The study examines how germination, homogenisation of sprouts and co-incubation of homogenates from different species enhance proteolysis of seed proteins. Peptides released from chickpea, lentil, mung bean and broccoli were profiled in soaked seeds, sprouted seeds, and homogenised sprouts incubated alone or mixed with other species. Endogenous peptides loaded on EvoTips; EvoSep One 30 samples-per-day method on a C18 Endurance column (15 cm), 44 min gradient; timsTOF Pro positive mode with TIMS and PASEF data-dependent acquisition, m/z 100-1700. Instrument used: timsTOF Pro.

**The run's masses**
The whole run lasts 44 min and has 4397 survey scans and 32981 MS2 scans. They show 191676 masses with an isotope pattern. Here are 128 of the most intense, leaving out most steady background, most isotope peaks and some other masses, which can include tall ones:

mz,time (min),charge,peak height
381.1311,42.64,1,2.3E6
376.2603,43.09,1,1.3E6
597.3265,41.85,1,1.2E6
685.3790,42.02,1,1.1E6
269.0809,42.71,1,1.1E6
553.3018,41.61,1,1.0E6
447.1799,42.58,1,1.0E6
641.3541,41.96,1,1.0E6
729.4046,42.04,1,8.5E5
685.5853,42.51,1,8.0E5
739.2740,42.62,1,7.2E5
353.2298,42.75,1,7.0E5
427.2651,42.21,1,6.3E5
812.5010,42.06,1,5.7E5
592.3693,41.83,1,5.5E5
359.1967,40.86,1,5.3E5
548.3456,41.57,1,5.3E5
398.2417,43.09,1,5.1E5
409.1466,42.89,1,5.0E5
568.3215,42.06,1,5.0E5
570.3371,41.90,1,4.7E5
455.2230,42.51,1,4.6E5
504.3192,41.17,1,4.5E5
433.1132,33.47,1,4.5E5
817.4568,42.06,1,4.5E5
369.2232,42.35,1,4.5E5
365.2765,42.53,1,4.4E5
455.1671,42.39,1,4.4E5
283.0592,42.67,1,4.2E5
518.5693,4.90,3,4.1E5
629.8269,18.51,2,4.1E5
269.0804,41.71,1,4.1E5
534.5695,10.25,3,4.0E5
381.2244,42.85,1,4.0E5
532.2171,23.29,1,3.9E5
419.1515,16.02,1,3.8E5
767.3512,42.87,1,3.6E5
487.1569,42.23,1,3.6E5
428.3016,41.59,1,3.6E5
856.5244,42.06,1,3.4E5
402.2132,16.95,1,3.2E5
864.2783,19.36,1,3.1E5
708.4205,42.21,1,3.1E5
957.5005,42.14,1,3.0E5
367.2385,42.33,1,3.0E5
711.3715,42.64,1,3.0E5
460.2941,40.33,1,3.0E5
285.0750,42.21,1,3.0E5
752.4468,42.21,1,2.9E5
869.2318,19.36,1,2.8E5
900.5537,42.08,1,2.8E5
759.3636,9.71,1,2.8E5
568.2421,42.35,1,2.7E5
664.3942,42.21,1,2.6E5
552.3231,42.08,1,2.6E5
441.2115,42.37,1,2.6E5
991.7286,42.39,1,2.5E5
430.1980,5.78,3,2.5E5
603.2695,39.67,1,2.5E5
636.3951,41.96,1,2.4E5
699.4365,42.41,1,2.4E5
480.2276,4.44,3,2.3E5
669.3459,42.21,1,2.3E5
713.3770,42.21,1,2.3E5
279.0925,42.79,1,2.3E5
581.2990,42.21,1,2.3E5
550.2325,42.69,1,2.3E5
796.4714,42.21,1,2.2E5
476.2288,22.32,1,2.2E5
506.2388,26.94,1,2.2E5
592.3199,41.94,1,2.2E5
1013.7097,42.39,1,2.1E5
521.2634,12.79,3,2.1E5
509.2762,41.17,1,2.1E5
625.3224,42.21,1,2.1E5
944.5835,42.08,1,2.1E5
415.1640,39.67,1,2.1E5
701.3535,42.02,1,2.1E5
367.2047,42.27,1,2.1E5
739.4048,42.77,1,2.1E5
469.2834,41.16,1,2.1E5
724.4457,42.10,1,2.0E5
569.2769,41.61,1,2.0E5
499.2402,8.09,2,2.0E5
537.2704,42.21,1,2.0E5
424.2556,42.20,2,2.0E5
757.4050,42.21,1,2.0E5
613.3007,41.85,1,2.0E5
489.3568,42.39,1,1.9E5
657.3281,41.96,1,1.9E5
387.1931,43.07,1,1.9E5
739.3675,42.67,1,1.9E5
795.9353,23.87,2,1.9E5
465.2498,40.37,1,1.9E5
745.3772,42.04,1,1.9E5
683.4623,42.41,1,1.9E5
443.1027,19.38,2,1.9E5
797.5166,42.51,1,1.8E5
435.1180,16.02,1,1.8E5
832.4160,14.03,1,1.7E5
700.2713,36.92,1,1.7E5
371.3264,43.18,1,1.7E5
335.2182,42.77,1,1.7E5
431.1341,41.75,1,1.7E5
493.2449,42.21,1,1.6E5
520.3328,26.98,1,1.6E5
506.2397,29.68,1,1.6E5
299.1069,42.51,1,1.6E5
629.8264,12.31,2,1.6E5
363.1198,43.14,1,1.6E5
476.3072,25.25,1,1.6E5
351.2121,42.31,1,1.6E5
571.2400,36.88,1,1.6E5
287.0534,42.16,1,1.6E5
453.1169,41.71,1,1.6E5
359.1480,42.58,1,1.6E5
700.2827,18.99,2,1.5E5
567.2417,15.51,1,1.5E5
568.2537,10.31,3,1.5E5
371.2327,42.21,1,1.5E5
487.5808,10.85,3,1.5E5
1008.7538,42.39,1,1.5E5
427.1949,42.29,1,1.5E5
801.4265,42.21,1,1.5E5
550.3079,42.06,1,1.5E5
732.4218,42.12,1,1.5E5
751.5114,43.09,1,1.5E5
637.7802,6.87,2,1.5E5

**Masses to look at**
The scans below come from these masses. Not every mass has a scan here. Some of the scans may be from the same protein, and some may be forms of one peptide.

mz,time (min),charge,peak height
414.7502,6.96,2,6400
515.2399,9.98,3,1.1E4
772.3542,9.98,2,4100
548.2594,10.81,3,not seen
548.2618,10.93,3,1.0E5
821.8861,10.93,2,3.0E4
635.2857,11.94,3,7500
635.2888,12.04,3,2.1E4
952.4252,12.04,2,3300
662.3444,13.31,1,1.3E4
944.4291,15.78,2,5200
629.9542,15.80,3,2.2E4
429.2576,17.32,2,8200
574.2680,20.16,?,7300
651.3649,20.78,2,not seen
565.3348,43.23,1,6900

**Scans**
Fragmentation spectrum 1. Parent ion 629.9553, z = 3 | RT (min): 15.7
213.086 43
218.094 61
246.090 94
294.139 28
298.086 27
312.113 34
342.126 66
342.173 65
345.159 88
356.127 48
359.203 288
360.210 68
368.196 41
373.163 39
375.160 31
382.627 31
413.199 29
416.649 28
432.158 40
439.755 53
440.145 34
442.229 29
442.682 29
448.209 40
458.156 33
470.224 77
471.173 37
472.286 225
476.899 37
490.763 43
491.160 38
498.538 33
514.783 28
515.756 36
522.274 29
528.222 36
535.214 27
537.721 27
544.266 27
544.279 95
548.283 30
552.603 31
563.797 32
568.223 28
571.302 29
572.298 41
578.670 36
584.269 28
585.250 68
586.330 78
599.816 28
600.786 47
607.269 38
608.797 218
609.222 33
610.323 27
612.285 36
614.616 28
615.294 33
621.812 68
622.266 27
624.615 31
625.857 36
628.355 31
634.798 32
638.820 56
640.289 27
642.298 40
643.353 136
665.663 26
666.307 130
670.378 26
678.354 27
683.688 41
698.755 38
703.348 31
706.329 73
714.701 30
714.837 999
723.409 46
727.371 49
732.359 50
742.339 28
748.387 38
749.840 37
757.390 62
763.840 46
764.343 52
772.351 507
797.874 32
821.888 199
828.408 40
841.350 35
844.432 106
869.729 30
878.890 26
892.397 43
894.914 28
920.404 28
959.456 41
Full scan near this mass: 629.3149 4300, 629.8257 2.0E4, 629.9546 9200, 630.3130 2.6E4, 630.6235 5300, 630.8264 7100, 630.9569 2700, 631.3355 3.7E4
Rank 1: NMVDPDEKDSNGNLPSR (0.99)
Source protein: Peroxiredoxin (LOC101507526, A0A1S2YGY5)
Interpreted peaks: 359.203 is y3, 472.286 is y4, 586.330 is y5, 643.353 is y6, 757.390 is y7, 844.432 is y8, 959.456 is y9, 544.279 is y10^2, 608.797 is y11^2, 666.307 is y12^2, 714.837 is y13^2, 772.351 is y14^2, 821.888 is y15^2, 246.090 is b2, 345.159 is b3, 342.173 is y3-17, 706.329 is y13-17^2, 763.840 is y14-17^2, 878.890 is y16-17^2, 218.094 is a2, 213.086 is internal DP, 342.126 is internal PDE, 470.224 is internal PDEK, 585.250 is internal PDEKD, 764.343 is y14-17^2 13C

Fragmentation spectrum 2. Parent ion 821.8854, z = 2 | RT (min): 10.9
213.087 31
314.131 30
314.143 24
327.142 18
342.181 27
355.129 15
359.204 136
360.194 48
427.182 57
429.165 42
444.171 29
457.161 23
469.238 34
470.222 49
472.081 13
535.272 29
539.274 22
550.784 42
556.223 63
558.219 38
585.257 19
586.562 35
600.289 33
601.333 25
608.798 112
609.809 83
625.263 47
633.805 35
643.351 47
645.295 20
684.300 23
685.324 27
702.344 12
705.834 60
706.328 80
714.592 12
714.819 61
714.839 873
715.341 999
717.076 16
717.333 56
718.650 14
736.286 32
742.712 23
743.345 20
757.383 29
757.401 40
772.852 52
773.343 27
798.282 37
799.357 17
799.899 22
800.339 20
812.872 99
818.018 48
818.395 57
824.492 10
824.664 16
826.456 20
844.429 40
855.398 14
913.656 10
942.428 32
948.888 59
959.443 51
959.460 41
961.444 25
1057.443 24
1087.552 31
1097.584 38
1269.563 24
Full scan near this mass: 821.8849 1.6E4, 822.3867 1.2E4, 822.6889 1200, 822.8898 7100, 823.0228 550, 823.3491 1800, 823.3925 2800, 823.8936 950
Relative to scan 1, the neutral mass is about 245.09 Da lighter. Recurring here: scan 1's y3, y6, y7, y8, y9, y11^2 and y13^2.
Rank 1: VDPDEKDSNGNLPSR (0.99)
Source protein: Peroxiredoxin (LOC101507526, A0A1S2YGY5)
Interpreted peaks: 359.204 is y3, 643.351 is y6, 757.401 is y7, 844.429 is y8, 959.460 is y9, 1087.552 is y10, 608.798 is y11^2, 714.839 is y13^2, 427.182 is b4, 556.223 is b5, 799.357 is b7, 1057.443 is b10, 342.181 is y3-17, 942.428 is y9-17, 535.272 is y10-18^2, 600.289 is y11-17^2, 705.834 is y13-18^2, 706.328 is y13-17^2, 812.872 is precursor-18^2, 213.087 is internal DP, 470.222 is internal PDEK, 715.341 is y13^2 13C

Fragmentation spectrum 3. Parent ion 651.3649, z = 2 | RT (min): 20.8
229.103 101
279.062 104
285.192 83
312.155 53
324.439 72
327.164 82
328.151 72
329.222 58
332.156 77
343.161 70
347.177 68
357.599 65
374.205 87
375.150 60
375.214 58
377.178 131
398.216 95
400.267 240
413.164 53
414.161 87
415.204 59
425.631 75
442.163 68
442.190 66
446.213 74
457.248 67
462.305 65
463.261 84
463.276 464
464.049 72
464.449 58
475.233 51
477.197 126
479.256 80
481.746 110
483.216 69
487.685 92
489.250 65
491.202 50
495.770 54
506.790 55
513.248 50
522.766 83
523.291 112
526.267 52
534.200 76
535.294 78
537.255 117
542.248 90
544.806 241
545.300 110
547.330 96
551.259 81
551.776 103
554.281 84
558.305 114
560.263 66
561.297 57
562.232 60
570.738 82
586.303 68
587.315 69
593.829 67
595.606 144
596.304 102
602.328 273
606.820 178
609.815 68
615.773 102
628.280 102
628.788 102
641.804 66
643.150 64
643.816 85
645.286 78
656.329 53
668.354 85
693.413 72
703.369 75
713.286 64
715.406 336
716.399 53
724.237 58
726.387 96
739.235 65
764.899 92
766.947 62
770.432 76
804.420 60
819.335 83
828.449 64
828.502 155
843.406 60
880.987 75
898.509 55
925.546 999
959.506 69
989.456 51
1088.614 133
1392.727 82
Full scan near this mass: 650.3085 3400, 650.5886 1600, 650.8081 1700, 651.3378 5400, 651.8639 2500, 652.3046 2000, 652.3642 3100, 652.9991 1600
Rank 1: VNYPIISDPKR (0.99)
Source protein: Peroxiredoxin (LOC101507526, A0A1S2YGY5)
Interpreted peaks: 400.267 is y3, 602.328 is y5, 715.406 is y6, 828.502 is y7, 925.546 is y8, 463.276 is y8^2, 1088.614 is y9, 544.806 is y9^2, 377.178 is b3, 587.315 is b5, 374.205 is internal YPI

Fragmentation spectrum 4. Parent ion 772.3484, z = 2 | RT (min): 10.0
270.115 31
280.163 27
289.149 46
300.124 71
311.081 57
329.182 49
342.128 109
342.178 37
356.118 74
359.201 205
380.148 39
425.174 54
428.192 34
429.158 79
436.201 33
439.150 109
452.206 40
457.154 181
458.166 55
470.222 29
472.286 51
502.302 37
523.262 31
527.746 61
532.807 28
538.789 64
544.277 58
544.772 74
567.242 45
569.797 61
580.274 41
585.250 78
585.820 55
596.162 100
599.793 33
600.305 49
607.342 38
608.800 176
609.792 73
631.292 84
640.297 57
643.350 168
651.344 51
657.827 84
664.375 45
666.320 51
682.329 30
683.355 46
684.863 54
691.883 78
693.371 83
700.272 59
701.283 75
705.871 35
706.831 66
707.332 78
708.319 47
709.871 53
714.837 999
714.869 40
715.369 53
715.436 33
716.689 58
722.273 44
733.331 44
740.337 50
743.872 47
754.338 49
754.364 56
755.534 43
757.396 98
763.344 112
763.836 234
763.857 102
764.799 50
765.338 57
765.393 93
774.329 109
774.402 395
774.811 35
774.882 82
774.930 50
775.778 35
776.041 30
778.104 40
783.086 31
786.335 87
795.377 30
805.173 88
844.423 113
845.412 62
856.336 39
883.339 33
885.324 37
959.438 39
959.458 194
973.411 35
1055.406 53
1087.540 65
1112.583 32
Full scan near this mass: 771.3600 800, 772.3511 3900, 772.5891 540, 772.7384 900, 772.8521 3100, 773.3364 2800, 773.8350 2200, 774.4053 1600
Against scan 2, the neutral mass is about 99.07 Da lighter. Recurring here: scan 2's y3, y6, y7, y8, y9, y10, y11^2 and y13^2. Shifted by that mass: that scan's b5 to 457.154 (b4 here), b7 to 700.272 (b6 here).
Rank 1: DPDEKDSNGNLPSR (0.99)
Source protein: Peroxiredoxin (LOC101507526, A0A1S2YGY5)
Interpreted peaks: 359.201 is y3, 472.286 is y4, 643.350 is y6, 757.396 is y7, 844.423 is y8, 959.458 is y9, 1087.540 is y10, 544.277 is y10^2, 608.800 is y11^2, 666.320 is y12^2, 714.837 is y13^2, 457.154 is b4, 585.250 is b5, 700.272 is b6, 342.178 is y3-17, 599.793 is y11-18^2, 439.150 is b4-18, 567.242 is b5-18, 883.339 is b8-18, 1055.406 is b10-17, 300.124 is a3, 429.158 is a4, 763.344 is precursor-18^2, 763.836 is precursor-17^2, 342.128 is internal PDE, 470.222 is internal PDEK

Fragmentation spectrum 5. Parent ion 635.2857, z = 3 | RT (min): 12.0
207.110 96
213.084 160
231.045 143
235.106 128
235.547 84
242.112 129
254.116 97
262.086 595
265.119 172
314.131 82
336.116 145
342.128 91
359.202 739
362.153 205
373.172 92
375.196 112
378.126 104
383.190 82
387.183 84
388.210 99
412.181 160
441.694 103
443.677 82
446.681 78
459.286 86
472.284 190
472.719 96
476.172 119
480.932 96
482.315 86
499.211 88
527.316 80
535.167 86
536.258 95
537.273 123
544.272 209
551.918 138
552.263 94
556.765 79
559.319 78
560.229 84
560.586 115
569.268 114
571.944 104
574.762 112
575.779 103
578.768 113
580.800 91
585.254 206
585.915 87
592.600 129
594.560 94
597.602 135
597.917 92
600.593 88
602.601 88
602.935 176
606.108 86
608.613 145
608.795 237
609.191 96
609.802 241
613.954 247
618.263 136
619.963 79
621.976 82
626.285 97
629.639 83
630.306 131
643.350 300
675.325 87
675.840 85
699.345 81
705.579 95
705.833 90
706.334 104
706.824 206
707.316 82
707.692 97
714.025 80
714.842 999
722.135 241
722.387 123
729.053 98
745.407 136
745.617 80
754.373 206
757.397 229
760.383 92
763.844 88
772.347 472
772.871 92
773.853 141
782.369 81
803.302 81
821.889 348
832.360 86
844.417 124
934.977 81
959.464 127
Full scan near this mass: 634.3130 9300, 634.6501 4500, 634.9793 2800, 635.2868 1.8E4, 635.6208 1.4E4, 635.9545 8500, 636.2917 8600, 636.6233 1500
Relative to scan 1, this peptide measures about 15.99 Da heavier. Recurring here: scan 1's y7, y8, y9, y10^2, y11^2, y13^2, y14^2 and y15^2. Moved by the same mass: scan 1's b2 to 262.086.
Rank 1: NM(ox)VDPDEKDSNGNLPSR (0.99)
Source protein: Peroxiredoxin (LOC101507526, A0A1S2YGY5)
Interpreted peaks: 359.202 is y3, 472.284 is y4, 643.350 is y6, 757.397 is y7, 844.417 is y8, 959.464 is y9, 544.272 is y10^2, 608.795 is y11^2, 714.842 is y13^2, 772.347 is y14^2, 821.889 is y15^2, 262.086 is b2, 476.172 is b4, 705.833 is y13-18^2, 706.334 is y13-17^2, 763.844 is y14-17^2, 412.181 is b4-64, 613.954 is precursor-64^3, 342.128 is internal PDE, 373.172 is internal DEK

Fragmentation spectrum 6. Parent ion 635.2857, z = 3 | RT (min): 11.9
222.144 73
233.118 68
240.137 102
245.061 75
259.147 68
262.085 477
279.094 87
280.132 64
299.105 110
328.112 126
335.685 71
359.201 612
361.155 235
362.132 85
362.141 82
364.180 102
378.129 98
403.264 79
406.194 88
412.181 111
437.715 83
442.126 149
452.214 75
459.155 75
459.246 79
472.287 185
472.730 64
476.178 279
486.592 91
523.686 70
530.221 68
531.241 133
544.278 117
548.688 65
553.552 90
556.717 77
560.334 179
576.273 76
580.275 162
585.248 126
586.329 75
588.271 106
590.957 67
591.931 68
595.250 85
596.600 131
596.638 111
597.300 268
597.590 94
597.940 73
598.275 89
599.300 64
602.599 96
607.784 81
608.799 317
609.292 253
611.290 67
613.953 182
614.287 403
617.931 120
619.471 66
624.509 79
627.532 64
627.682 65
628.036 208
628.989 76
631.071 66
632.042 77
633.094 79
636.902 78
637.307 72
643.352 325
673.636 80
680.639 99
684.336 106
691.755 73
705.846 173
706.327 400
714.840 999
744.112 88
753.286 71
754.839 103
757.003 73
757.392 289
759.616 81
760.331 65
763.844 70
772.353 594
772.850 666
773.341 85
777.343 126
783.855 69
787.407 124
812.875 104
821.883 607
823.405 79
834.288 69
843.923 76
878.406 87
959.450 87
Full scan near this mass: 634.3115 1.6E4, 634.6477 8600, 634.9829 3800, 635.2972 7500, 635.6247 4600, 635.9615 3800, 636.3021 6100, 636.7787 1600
The same precursor as scan 5 and at about the same time. Recurring here: that scan's y6, y7, y9, y10^2, y11^2, y13^2, y14^2 and y15^2.
Rank 1: NM(ox)VDPDEKDSNGNLPSR (0.99)
Source protein: Peroxiredoxin (LOC101507526, A0A1S2YGY5)
Interpreted peaks: 359.201 is y3, 472.287 is y4, 586.329 is y5, 643.352 is y6, 757.392 is y7, 959.450 is y9, 544.278 is y10^2, 608.799 is y11^2, 714.840 is y13^2, 772.353 is y14^2, 821.883 is y15^2, 262.085 is b2, 361.155 is b3, 476.178 is b4, 706.327 is y13-17^2, 763.844 is y14-17^2, 812.875 is y15-18^2, 245.061 is b2-17, 412.181 is b4-64, 459.155 is b4-17, 613.953 is precursor-64^3, 328.112 is internal DPD, 585.248 is internal PDEKD, 772.850 is y14^2 13C

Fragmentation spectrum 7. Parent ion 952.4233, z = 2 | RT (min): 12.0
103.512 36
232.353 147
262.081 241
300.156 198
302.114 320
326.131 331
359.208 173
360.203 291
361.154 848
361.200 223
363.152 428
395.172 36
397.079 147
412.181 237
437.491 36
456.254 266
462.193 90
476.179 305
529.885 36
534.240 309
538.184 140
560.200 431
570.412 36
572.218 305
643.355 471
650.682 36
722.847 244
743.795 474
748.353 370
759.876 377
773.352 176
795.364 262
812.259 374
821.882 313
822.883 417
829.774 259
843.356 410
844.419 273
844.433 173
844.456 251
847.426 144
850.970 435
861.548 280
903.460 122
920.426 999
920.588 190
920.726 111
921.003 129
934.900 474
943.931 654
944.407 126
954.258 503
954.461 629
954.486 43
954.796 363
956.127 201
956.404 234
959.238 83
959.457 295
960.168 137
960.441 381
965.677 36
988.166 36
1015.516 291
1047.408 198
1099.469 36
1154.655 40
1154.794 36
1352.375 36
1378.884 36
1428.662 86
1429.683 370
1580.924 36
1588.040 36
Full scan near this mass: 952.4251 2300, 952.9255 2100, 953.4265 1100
The same neutral mass as scan 5, in a different charge state and at about the same time. Shared peaks include scan 5's b2, b4, y3, y6, y8, y9 and y15^2.
Rank 1: NM(ox)VDPDEKDSNGNLPSR (0.60)
Source protein: Peroxiredoxin (LOC101507526, A0A1S2YGY5), if the peptide is right
Interpreted peaks: 359.208 is y3, 643.355 is y6, 844.433 is y8, 959.457 is y9, 1428.662 is y13, 821.882 is y15^2, 262.081 is b2, 361.154 is b3, 476.179 is b4, 412.181 is b4-64, 920.426 is precursor-64^2, 943.931 is precursor-17^2

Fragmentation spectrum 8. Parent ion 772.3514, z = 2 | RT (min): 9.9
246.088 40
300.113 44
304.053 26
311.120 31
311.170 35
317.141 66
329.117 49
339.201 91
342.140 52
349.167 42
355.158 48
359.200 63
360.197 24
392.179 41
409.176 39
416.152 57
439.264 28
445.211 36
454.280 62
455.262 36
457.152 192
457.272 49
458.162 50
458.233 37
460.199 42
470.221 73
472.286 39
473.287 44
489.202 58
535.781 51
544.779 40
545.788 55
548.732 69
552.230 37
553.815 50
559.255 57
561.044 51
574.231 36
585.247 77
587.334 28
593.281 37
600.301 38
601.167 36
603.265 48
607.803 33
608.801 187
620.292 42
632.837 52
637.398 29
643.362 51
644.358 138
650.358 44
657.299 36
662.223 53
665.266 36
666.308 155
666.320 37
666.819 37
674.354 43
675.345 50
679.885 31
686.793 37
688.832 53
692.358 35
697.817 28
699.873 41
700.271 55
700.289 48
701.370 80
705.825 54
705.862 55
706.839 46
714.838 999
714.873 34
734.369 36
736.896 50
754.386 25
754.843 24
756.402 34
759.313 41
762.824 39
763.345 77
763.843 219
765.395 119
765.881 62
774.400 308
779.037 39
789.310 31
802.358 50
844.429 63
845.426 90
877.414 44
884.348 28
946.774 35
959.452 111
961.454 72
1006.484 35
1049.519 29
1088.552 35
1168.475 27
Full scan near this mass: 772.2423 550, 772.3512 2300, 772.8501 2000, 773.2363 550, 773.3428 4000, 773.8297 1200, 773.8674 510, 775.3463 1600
Same precursor as scan 4 and at about the same time. Recurring here: scan 4's y3, y4, y6, y8, y9, y11^2, y12^2 and y13^2.
Rank 1: DPDEKDSNGNLPSR (0.99)
Source protein: Peroxiredoxin (LOC101507526, A0A1S2YGY5)
Interpreted peaks: 359.200 is y3, 472.286 is y4, 643.362 is y6, 844.429 is y8, 959.452 is y9, 608.801 is y11^2, 666.308 is y12^2, 714.838 is y13^2, 457.152 is b4, 585.247 is b5, 700.271 is b6, 454.280 is y4-18, 455.262 is y4-17, 657.299 is y12-18^2, 705.825 is y13-18^2, 1168.475 is b11-17, 763.345 is precursor-18^2, 763.843 is precursor-17^2, 460.199 is internal EKDS, 470.221 is internal PDEK

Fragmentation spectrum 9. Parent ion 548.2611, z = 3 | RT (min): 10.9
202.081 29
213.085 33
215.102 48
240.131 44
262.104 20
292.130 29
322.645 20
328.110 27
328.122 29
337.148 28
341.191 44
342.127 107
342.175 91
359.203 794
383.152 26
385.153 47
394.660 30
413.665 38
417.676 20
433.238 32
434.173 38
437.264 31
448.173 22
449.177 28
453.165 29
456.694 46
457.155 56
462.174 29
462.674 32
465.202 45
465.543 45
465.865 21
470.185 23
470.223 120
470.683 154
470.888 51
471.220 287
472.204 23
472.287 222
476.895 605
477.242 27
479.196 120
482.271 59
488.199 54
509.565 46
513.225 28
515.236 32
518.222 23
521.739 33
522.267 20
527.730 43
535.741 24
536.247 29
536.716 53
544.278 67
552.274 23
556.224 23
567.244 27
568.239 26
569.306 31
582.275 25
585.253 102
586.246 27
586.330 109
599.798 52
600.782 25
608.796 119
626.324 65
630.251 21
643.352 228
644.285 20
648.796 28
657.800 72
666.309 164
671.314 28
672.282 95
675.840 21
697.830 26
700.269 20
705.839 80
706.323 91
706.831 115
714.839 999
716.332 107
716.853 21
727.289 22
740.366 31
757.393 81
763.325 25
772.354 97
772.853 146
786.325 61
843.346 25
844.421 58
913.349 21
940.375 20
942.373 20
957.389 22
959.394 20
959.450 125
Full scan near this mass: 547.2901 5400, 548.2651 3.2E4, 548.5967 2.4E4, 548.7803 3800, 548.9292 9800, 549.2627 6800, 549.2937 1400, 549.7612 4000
The same neutral mass as scan 2, in a different charge state and at about the same time. The peaks in common include scan 2's b5, y3, y6, y7, y8, y9, y11^2 and y13^2.
Rank 1: VDPDEKDSNGNLPSR (0.99)
Source protein: Peroxiredoxin (LOC101507526, A0A1S2YGY5)
Interpreted peaks: 359.203 is y3, 472.287 is y4, 586.330 is y5, 643.352 is y6, 757.393 is y7, 844.421 is y8, 959.450 is y9, 544.278 is y10^2, 608.796 is y11^2, 666.309 is y12^2, 714.839 is y13^2, 476.895 is y13^3, 772.354 is y14^2, 515.236 is y14^3, 215.102 is b2, 556.224 is b5, 586.246 is b11^2, 341.191 is y3-18, 342.175 is y3-17, 569.306 is y5-17, 626.324 is y6-17, 740.366 is y7-17, 471.220 is y9-18^2, 599.798 is y11-18^2, 657.800 is y12-17^2, 705.839 is y13-18^2, 706.323 is y13-17^2, 202.081 is internal SN, 213.085 is internal DP, 342.127 is internal PDE, 457.155 is internal DPDE, 470.223 is internal PDEK, 488.199 is internal DEKD, 585.253 is internal PDEKD, 672.282 is internal PDEKDS, 706.831 is y13-17^2 13C, 772.853 is y14^2 13C

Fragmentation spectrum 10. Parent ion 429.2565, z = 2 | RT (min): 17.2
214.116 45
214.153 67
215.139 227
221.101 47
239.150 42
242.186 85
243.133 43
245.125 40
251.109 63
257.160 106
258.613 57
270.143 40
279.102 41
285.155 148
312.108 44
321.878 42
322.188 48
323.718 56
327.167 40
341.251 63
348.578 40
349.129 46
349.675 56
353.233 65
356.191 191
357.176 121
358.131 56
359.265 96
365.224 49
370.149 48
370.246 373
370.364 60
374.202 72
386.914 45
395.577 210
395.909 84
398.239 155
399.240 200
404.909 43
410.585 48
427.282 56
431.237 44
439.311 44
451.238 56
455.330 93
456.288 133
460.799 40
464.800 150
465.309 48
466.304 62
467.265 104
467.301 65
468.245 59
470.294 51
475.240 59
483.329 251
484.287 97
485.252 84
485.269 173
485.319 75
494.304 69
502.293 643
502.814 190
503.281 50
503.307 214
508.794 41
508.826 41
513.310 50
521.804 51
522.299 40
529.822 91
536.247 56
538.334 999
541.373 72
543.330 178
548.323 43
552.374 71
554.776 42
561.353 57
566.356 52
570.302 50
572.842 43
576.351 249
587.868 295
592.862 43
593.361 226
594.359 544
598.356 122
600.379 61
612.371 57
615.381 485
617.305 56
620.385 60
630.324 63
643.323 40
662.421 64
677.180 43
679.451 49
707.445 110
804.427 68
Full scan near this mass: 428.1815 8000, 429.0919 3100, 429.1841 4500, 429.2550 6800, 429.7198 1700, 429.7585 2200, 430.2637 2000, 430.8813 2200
Rank 1: EIIKQLN (0.99)
Source protein: Peroxiredoxin (LOC101507526, A0A1S2YGY5)
Interpreted peaks: 374.202 is y3, 502.293 is y4, 615.381 is y5, 243.133 is b2, 612.371 is b5, 356.191 is y3-18, 357.176 is y3-17, 484.287 is y4-18, 485.269 is y4-17, 598.356 is y5-17, 466.304 is b4-18, 594.359 is b5-18, 707.445 is b6-18, 215.139 is a2, 370.246 is internal IKQ, 483.329 is internal IIKQ

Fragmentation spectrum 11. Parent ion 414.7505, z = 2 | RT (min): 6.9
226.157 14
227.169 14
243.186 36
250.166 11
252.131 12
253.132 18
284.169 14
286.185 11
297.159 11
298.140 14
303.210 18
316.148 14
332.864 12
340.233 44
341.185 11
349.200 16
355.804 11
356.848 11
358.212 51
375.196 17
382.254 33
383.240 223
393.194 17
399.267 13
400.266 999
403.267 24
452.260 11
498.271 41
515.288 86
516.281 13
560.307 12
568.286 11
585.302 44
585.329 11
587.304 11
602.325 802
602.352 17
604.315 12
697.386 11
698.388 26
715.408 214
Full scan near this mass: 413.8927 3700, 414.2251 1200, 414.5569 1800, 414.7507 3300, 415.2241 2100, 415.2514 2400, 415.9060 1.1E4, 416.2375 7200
Relative to scan 3, the neutral mass is about 473.23 Da lighter. The peaks in common include scan 3's y3, y5 and y6.
Rank 1: IISDPKR (0.99)
Source protein: Peroxiredoxin (LOC101507526, A0A1S2YGY5)
Interpreted peaks: 303.210 is y2, 400.266 is y3, 515.288 is y4, 602.325 is y5, 715.408 is y6, 358.212 is y6^2, 286.185 is y2-17, 382.254 is y3-18, 383.240 is y3-17, 498.271 is y4-17, 585.302 is y5-17, 697.386 is y6-18, 698.388 is y6-17, 349.200 is y6-18^2, 226.157 is internal PK, 298.140 is internal ISD-18, 316.148 is internal ISD

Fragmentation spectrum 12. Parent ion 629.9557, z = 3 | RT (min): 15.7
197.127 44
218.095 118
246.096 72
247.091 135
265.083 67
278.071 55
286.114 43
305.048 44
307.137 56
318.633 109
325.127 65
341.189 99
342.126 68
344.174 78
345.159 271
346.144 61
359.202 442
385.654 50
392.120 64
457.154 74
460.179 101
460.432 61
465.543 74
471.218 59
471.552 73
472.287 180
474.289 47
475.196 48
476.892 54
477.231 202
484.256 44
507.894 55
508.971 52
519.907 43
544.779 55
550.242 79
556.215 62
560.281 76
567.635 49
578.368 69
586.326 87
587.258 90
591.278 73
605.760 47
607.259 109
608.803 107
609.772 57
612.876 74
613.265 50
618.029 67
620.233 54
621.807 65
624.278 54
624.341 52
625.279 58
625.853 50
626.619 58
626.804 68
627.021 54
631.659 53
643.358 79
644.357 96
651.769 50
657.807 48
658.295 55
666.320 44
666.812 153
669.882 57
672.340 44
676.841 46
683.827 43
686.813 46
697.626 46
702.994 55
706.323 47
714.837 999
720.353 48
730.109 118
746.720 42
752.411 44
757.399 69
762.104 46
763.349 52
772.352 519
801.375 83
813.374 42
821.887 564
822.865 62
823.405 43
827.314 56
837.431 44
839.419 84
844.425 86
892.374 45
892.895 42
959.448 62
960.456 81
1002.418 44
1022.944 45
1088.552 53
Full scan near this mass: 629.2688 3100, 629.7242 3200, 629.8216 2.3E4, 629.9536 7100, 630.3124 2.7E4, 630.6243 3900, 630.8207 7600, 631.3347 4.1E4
The same precursor as scan 1 and at about the same time. The peaks in common include that scan's y7, y8, y9, y11^2, y12^2, y13^2, y14^2 and y15^2.
Rank 1: NMVDPDEKDSNGNLPSR (0.99)
Source protein: Peroxiredoxin (LOC101507526, A0A1S2YGY5)
Interpreted peaks: 359.202 is y3, 472.287 is y4, 586.326 is y5, 643.358 is y6, 757.399 is y7, 844.425 is y8, 959.448 is y9, 608.803 is y11^2, 666.320 is y12^2, 714.837 is y13^2, 772.352 is y14^2, 821.887 is y15^2, 246.096 is b2, 345.159 is b3, 460.179 is b4, 651.769 is b12^2, 341.189 is y3-18, 471.218 is y9-18^2, 657.807 is y12-17^2, 706.323 is y13-17^2, 763.349 is y14-18^2, 813.374 is y15-17^2, 218.095 is a2, 624.278 is precursor-17^3, 286.114 is internal NGN, 342.126 is internal PDE, 346.144 is internal MVD, 457.154 is internal DPDE

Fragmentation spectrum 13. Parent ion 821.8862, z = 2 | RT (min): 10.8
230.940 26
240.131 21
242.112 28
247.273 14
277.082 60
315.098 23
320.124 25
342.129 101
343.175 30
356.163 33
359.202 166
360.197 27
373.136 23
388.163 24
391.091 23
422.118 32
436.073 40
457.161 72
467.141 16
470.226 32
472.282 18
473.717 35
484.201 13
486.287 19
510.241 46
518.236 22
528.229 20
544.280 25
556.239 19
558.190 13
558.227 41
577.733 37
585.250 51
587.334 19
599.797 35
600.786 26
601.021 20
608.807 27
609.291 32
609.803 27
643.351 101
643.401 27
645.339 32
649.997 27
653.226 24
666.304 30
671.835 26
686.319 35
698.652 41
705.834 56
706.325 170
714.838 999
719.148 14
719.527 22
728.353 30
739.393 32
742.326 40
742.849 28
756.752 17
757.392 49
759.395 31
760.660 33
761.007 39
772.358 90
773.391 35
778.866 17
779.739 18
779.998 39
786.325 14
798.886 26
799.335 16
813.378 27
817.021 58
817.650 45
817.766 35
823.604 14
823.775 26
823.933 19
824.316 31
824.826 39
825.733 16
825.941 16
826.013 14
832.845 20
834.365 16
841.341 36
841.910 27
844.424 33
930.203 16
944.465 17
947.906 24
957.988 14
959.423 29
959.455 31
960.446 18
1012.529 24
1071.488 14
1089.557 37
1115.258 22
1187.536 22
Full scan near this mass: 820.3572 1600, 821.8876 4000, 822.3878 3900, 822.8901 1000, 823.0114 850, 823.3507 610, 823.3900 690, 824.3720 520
Same precursor as scan 2 and at about the same time. Recurring here: that scan's y3, y6, y7, y8, y9, y11^2 and y13^2.
Rank 1: VDPDEKDSNGNLPSR (0.99)
Source protein: Peroxiredoxin (LOC101507526, A0A1S2YGY5)
Interpreted peaks: 359.202 is y3, 472.282 is y4, 643.351 is y6, 757.392 is y7, 844.424 is y8, 959.455 is y9, 544.280 is y10^2, 608.807 is y11^2, 666.304 is y12^2, 714.838 is y13^2, 772.358 is y14^2, 799.335 is b7, 739.393 is y7-18, 599.797 is y11-18^2, 705.834 is y13-18^2, 706.325 is y13-17^2, 577.733 is b11-17^2, 813.378 is precursor-17^2, 342.129 is internal PDE, 470.226 is internal PDEK, 585.250 is internal PDEKD

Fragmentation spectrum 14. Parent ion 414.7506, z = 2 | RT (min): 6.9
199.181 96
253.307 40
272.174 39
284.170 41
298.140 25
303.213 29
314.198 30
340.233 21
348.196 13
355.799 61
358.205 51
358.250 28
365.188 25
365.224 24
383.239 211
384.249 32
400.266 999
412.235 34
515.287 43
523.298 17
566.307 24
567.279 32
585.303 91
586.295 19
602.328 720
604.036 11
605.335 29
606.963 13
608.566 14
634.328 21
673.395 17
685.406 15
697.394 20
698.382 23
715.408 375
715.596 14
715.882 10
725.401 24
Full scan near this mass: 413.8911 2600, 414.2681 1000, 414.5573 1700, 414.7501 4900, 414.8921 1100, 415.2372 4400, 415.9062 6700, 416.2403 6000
The same precursor as scan 11 and at about the same time. The peaks in common include that scan's y2, y3, y4, y5, y6 and y6^2.
Rank 1: IISDPKR (0.99)
Source protein: Peroxiredoxin (LOC101507526, A0A1S2YGY5)
Interpreted peaks: 303.213 is y2, 400.266 is y3, 515.287 is y4, 602.328 is y5, 715.408 is y6, 358.205 is y6^2, 383.239 is y3-17, 585.303 is y5-17, 697.394 is y6-18, 698.382 is y6-17, 199.181 is a2

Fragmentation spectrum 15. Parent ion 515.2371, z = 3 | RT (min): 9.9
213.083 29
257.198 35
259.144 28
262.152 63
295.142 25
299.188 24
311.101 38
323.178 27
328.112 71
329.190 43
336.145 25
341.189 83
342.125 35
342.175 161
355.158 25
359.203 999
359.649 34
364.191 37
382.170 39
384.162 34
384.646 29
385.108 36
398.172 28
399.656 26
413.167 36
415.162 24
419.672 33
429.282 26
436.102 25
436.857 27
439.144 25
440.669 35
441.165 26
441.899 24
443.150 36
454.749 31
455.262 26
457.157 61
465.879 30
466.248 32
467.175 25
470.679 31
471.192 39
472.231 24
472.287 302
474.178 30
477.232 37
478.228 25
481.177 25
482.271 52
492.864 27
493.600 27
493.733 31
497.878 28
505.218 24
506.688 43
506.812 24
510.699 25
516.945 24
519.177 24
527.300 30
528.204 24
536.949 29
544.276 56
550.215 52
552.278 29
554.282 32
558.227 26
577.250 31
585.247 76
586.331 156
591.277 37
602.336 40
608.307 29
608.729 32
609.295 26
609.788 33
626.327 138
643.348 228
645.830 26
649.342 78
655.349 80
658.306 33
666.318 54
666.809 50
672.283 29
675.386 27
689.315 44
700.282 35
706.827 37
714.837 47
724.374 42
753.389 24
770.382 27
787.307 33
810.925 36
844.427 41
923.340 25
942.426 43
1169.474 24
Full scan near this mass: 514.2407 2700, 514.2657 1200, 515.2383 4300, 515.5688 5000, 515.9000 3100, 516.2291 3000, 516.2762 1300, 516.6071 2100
Same neutral mass as scan 8, at another charge and at about the same time. The peaks in common include scan 8's b5, b6, y3, y4, y6, y8, y12^2 and y13^2.
Rank 1: DPDEKDSNGNLPSR (0.99)
Source protein: Peroxiredoxin (LOC101507526, A0A1S2YGY5)
Interpreted peaks: 262.152 is y2, 359.203 is y3, 472.287 is y4, 586.331 is y5, 643.348 is y6, 844.427 is y8, 544.276 is y10^2, 666.318 is y12^2, 714.837 is y13^2, 213.083 is b2, 328.112 is b3, 457.157 is b4, 585.247 is b5, 700.282 is b6, 787.307 is b7, 341.189 is y3-18, 342.175 is y3-17, 455.262 is y4-17, 626.327 is y6-17, 942.426 is y9-17, 439.144 is b4-18, 342.125 is b6-17^2, 470.679 is b9-18^2, 528.204 is b10-17^2, 672.283 is a6

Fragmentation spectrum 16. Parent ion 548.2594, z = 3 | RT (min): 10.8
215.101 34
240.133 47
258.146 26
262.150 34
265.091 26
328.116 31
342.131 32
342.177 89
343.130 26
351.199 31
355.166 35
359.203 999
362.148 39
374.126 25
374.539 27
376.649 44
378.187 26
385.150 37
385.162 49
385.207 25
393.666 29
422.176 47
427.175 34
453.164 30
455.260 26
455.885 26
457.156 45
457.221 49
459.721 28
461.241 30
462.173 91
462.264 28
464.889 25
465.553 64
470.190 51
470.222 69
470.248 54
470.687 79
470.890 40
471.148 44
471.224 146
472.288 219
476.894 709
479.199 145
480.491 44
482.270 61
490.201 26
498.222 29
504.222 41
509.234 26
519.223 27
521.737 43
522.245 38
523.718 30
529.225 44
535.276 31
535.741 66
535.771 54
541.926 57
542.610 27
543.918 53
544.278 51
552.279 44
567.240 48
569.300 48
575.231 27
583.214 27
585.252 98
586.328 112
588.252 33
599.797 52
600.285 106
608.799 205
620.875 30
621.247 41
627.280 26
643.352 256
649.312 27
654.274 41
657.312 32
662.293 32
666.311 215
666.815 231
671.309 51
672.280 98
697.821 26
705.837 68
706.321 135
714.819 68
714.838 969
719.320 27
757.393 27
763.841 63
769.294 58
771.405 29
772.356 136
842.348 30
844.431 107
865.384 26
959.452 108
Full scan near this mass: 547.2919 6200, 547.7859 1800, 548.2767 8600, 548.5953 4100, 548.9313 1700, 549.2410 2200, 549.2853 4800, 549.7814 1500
The same neutral mass as scan 2, at another charge and at about the same time. Recurring here: that scan's b4, y3, y6, y7, y8, y9, y11^2 and y13^2.
Rank 1: VDPDEKDSNGNLPSR (0.99)
Source protein: Peroxiredoxin (LOC101507526, A0A1S2YGY5)
Interpreted peaks: 262.150 is y2, 359.203 is y3, 472.288 is y4, 586.328 is y5, 643.352 is y6, 757.393 is y7, 844.431 is y8, 959.452 is y9, 544.278 is y10^2, 608.799 is y11^2, 666.311 is y12^2, 714.838 is y13^2, 476.894 is y13^3, 772.356 is y14^2, 215.101 is b2, 427.175 is b4, 529.225 is b10^2, 342.177 is y3-17, 455.260 is y4-17, 569.300 is y5-17, 471.224 is y9-18^2, 535.276 is y10-18^2, 535.771 is y10-17^2, 599.797 is y11-18^2, 600.285 is y11-17^2, 657.312 is y12-18^2, 705.837 is y13-18^2, 706.321 is y13-17^2, 763.841 is y14-17^2, 240.133 is internal EK-18, 258.146 is internal EK, 328.116 is internal DPD, 342.131 is internal PDE, 457.156 is internal DPDE, 470.222 is internal PDEK, 585.252 is internal PDEKD, 672.280 is internal PDEKDS, 666.815 is y12^2 13C

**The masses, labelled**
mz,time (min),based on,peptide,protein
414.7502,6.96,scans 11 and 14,IISDPKR,Peroxiredoxin (A0A1S2YGY5)
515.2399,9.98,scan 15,DPDEKDSNGNLPSR,Peroxiredoxin (A0A1S2YGY5)
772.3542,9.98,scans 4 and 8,DPDEKDSNGNLPSR,Peroxiredoxin (A0A1S2YGY5)
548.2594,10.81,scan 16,VDPDEKDSNGNLPSR,Peroxiredoxin (A0A1S2YGY5)
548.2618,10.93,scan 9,VDPDEKDSNGNLPSR,Peroxiredoxin (A0A1S2YGY5)
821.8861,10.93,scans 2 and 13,VDPDEKDSNGNLPSR,Peroxiredoxin (A0A1S2YGY5)
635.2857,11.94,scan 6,NM(ox)VDPDEKDSNGNLPSR,Peroxiredoxin (A0A1S2YGY5)
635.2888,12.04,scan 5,NM(ox)VDPDEKDSNGNLPSR,Peroxiredoxin (A0A1S2YGY5)
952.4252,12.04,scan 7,NM(ox)VDPDEKDSNGNLPSR (uncertain),"Peroxiredoxin (A0A1S2YGY5), if the peptide is right"
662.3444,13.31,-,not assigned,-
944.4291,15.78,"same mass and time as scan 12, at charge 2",NMVDPDEKDSNGNLPSR,Peroxiredoxin (A0A1S2YGY5)
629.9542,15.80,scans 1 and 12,NMVDPDEKDSNGNLPSR,Peroxiredoxin (A0A1S2YGY5)
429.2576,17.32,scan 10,EIIKQLN,Peroxiredoxin (A0A1S2YGY5)
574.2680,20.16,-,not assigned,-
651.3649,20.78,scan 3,VNYPIISDPKR,Peroxiredoxin (A0A1S2YGY5)
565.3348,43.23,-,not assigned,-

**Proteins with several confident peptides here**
- Scans 1, 2, 3, 4, 5, 6, 8, 9, 10, 11, 12, 13, 14, 15 and 16: 6 peptides of Peroxiredoxin (LOC101507526, A0A1S2YGY5). These scans cover residues 94-127 of its 218 residues. Scan 7 may belong here too.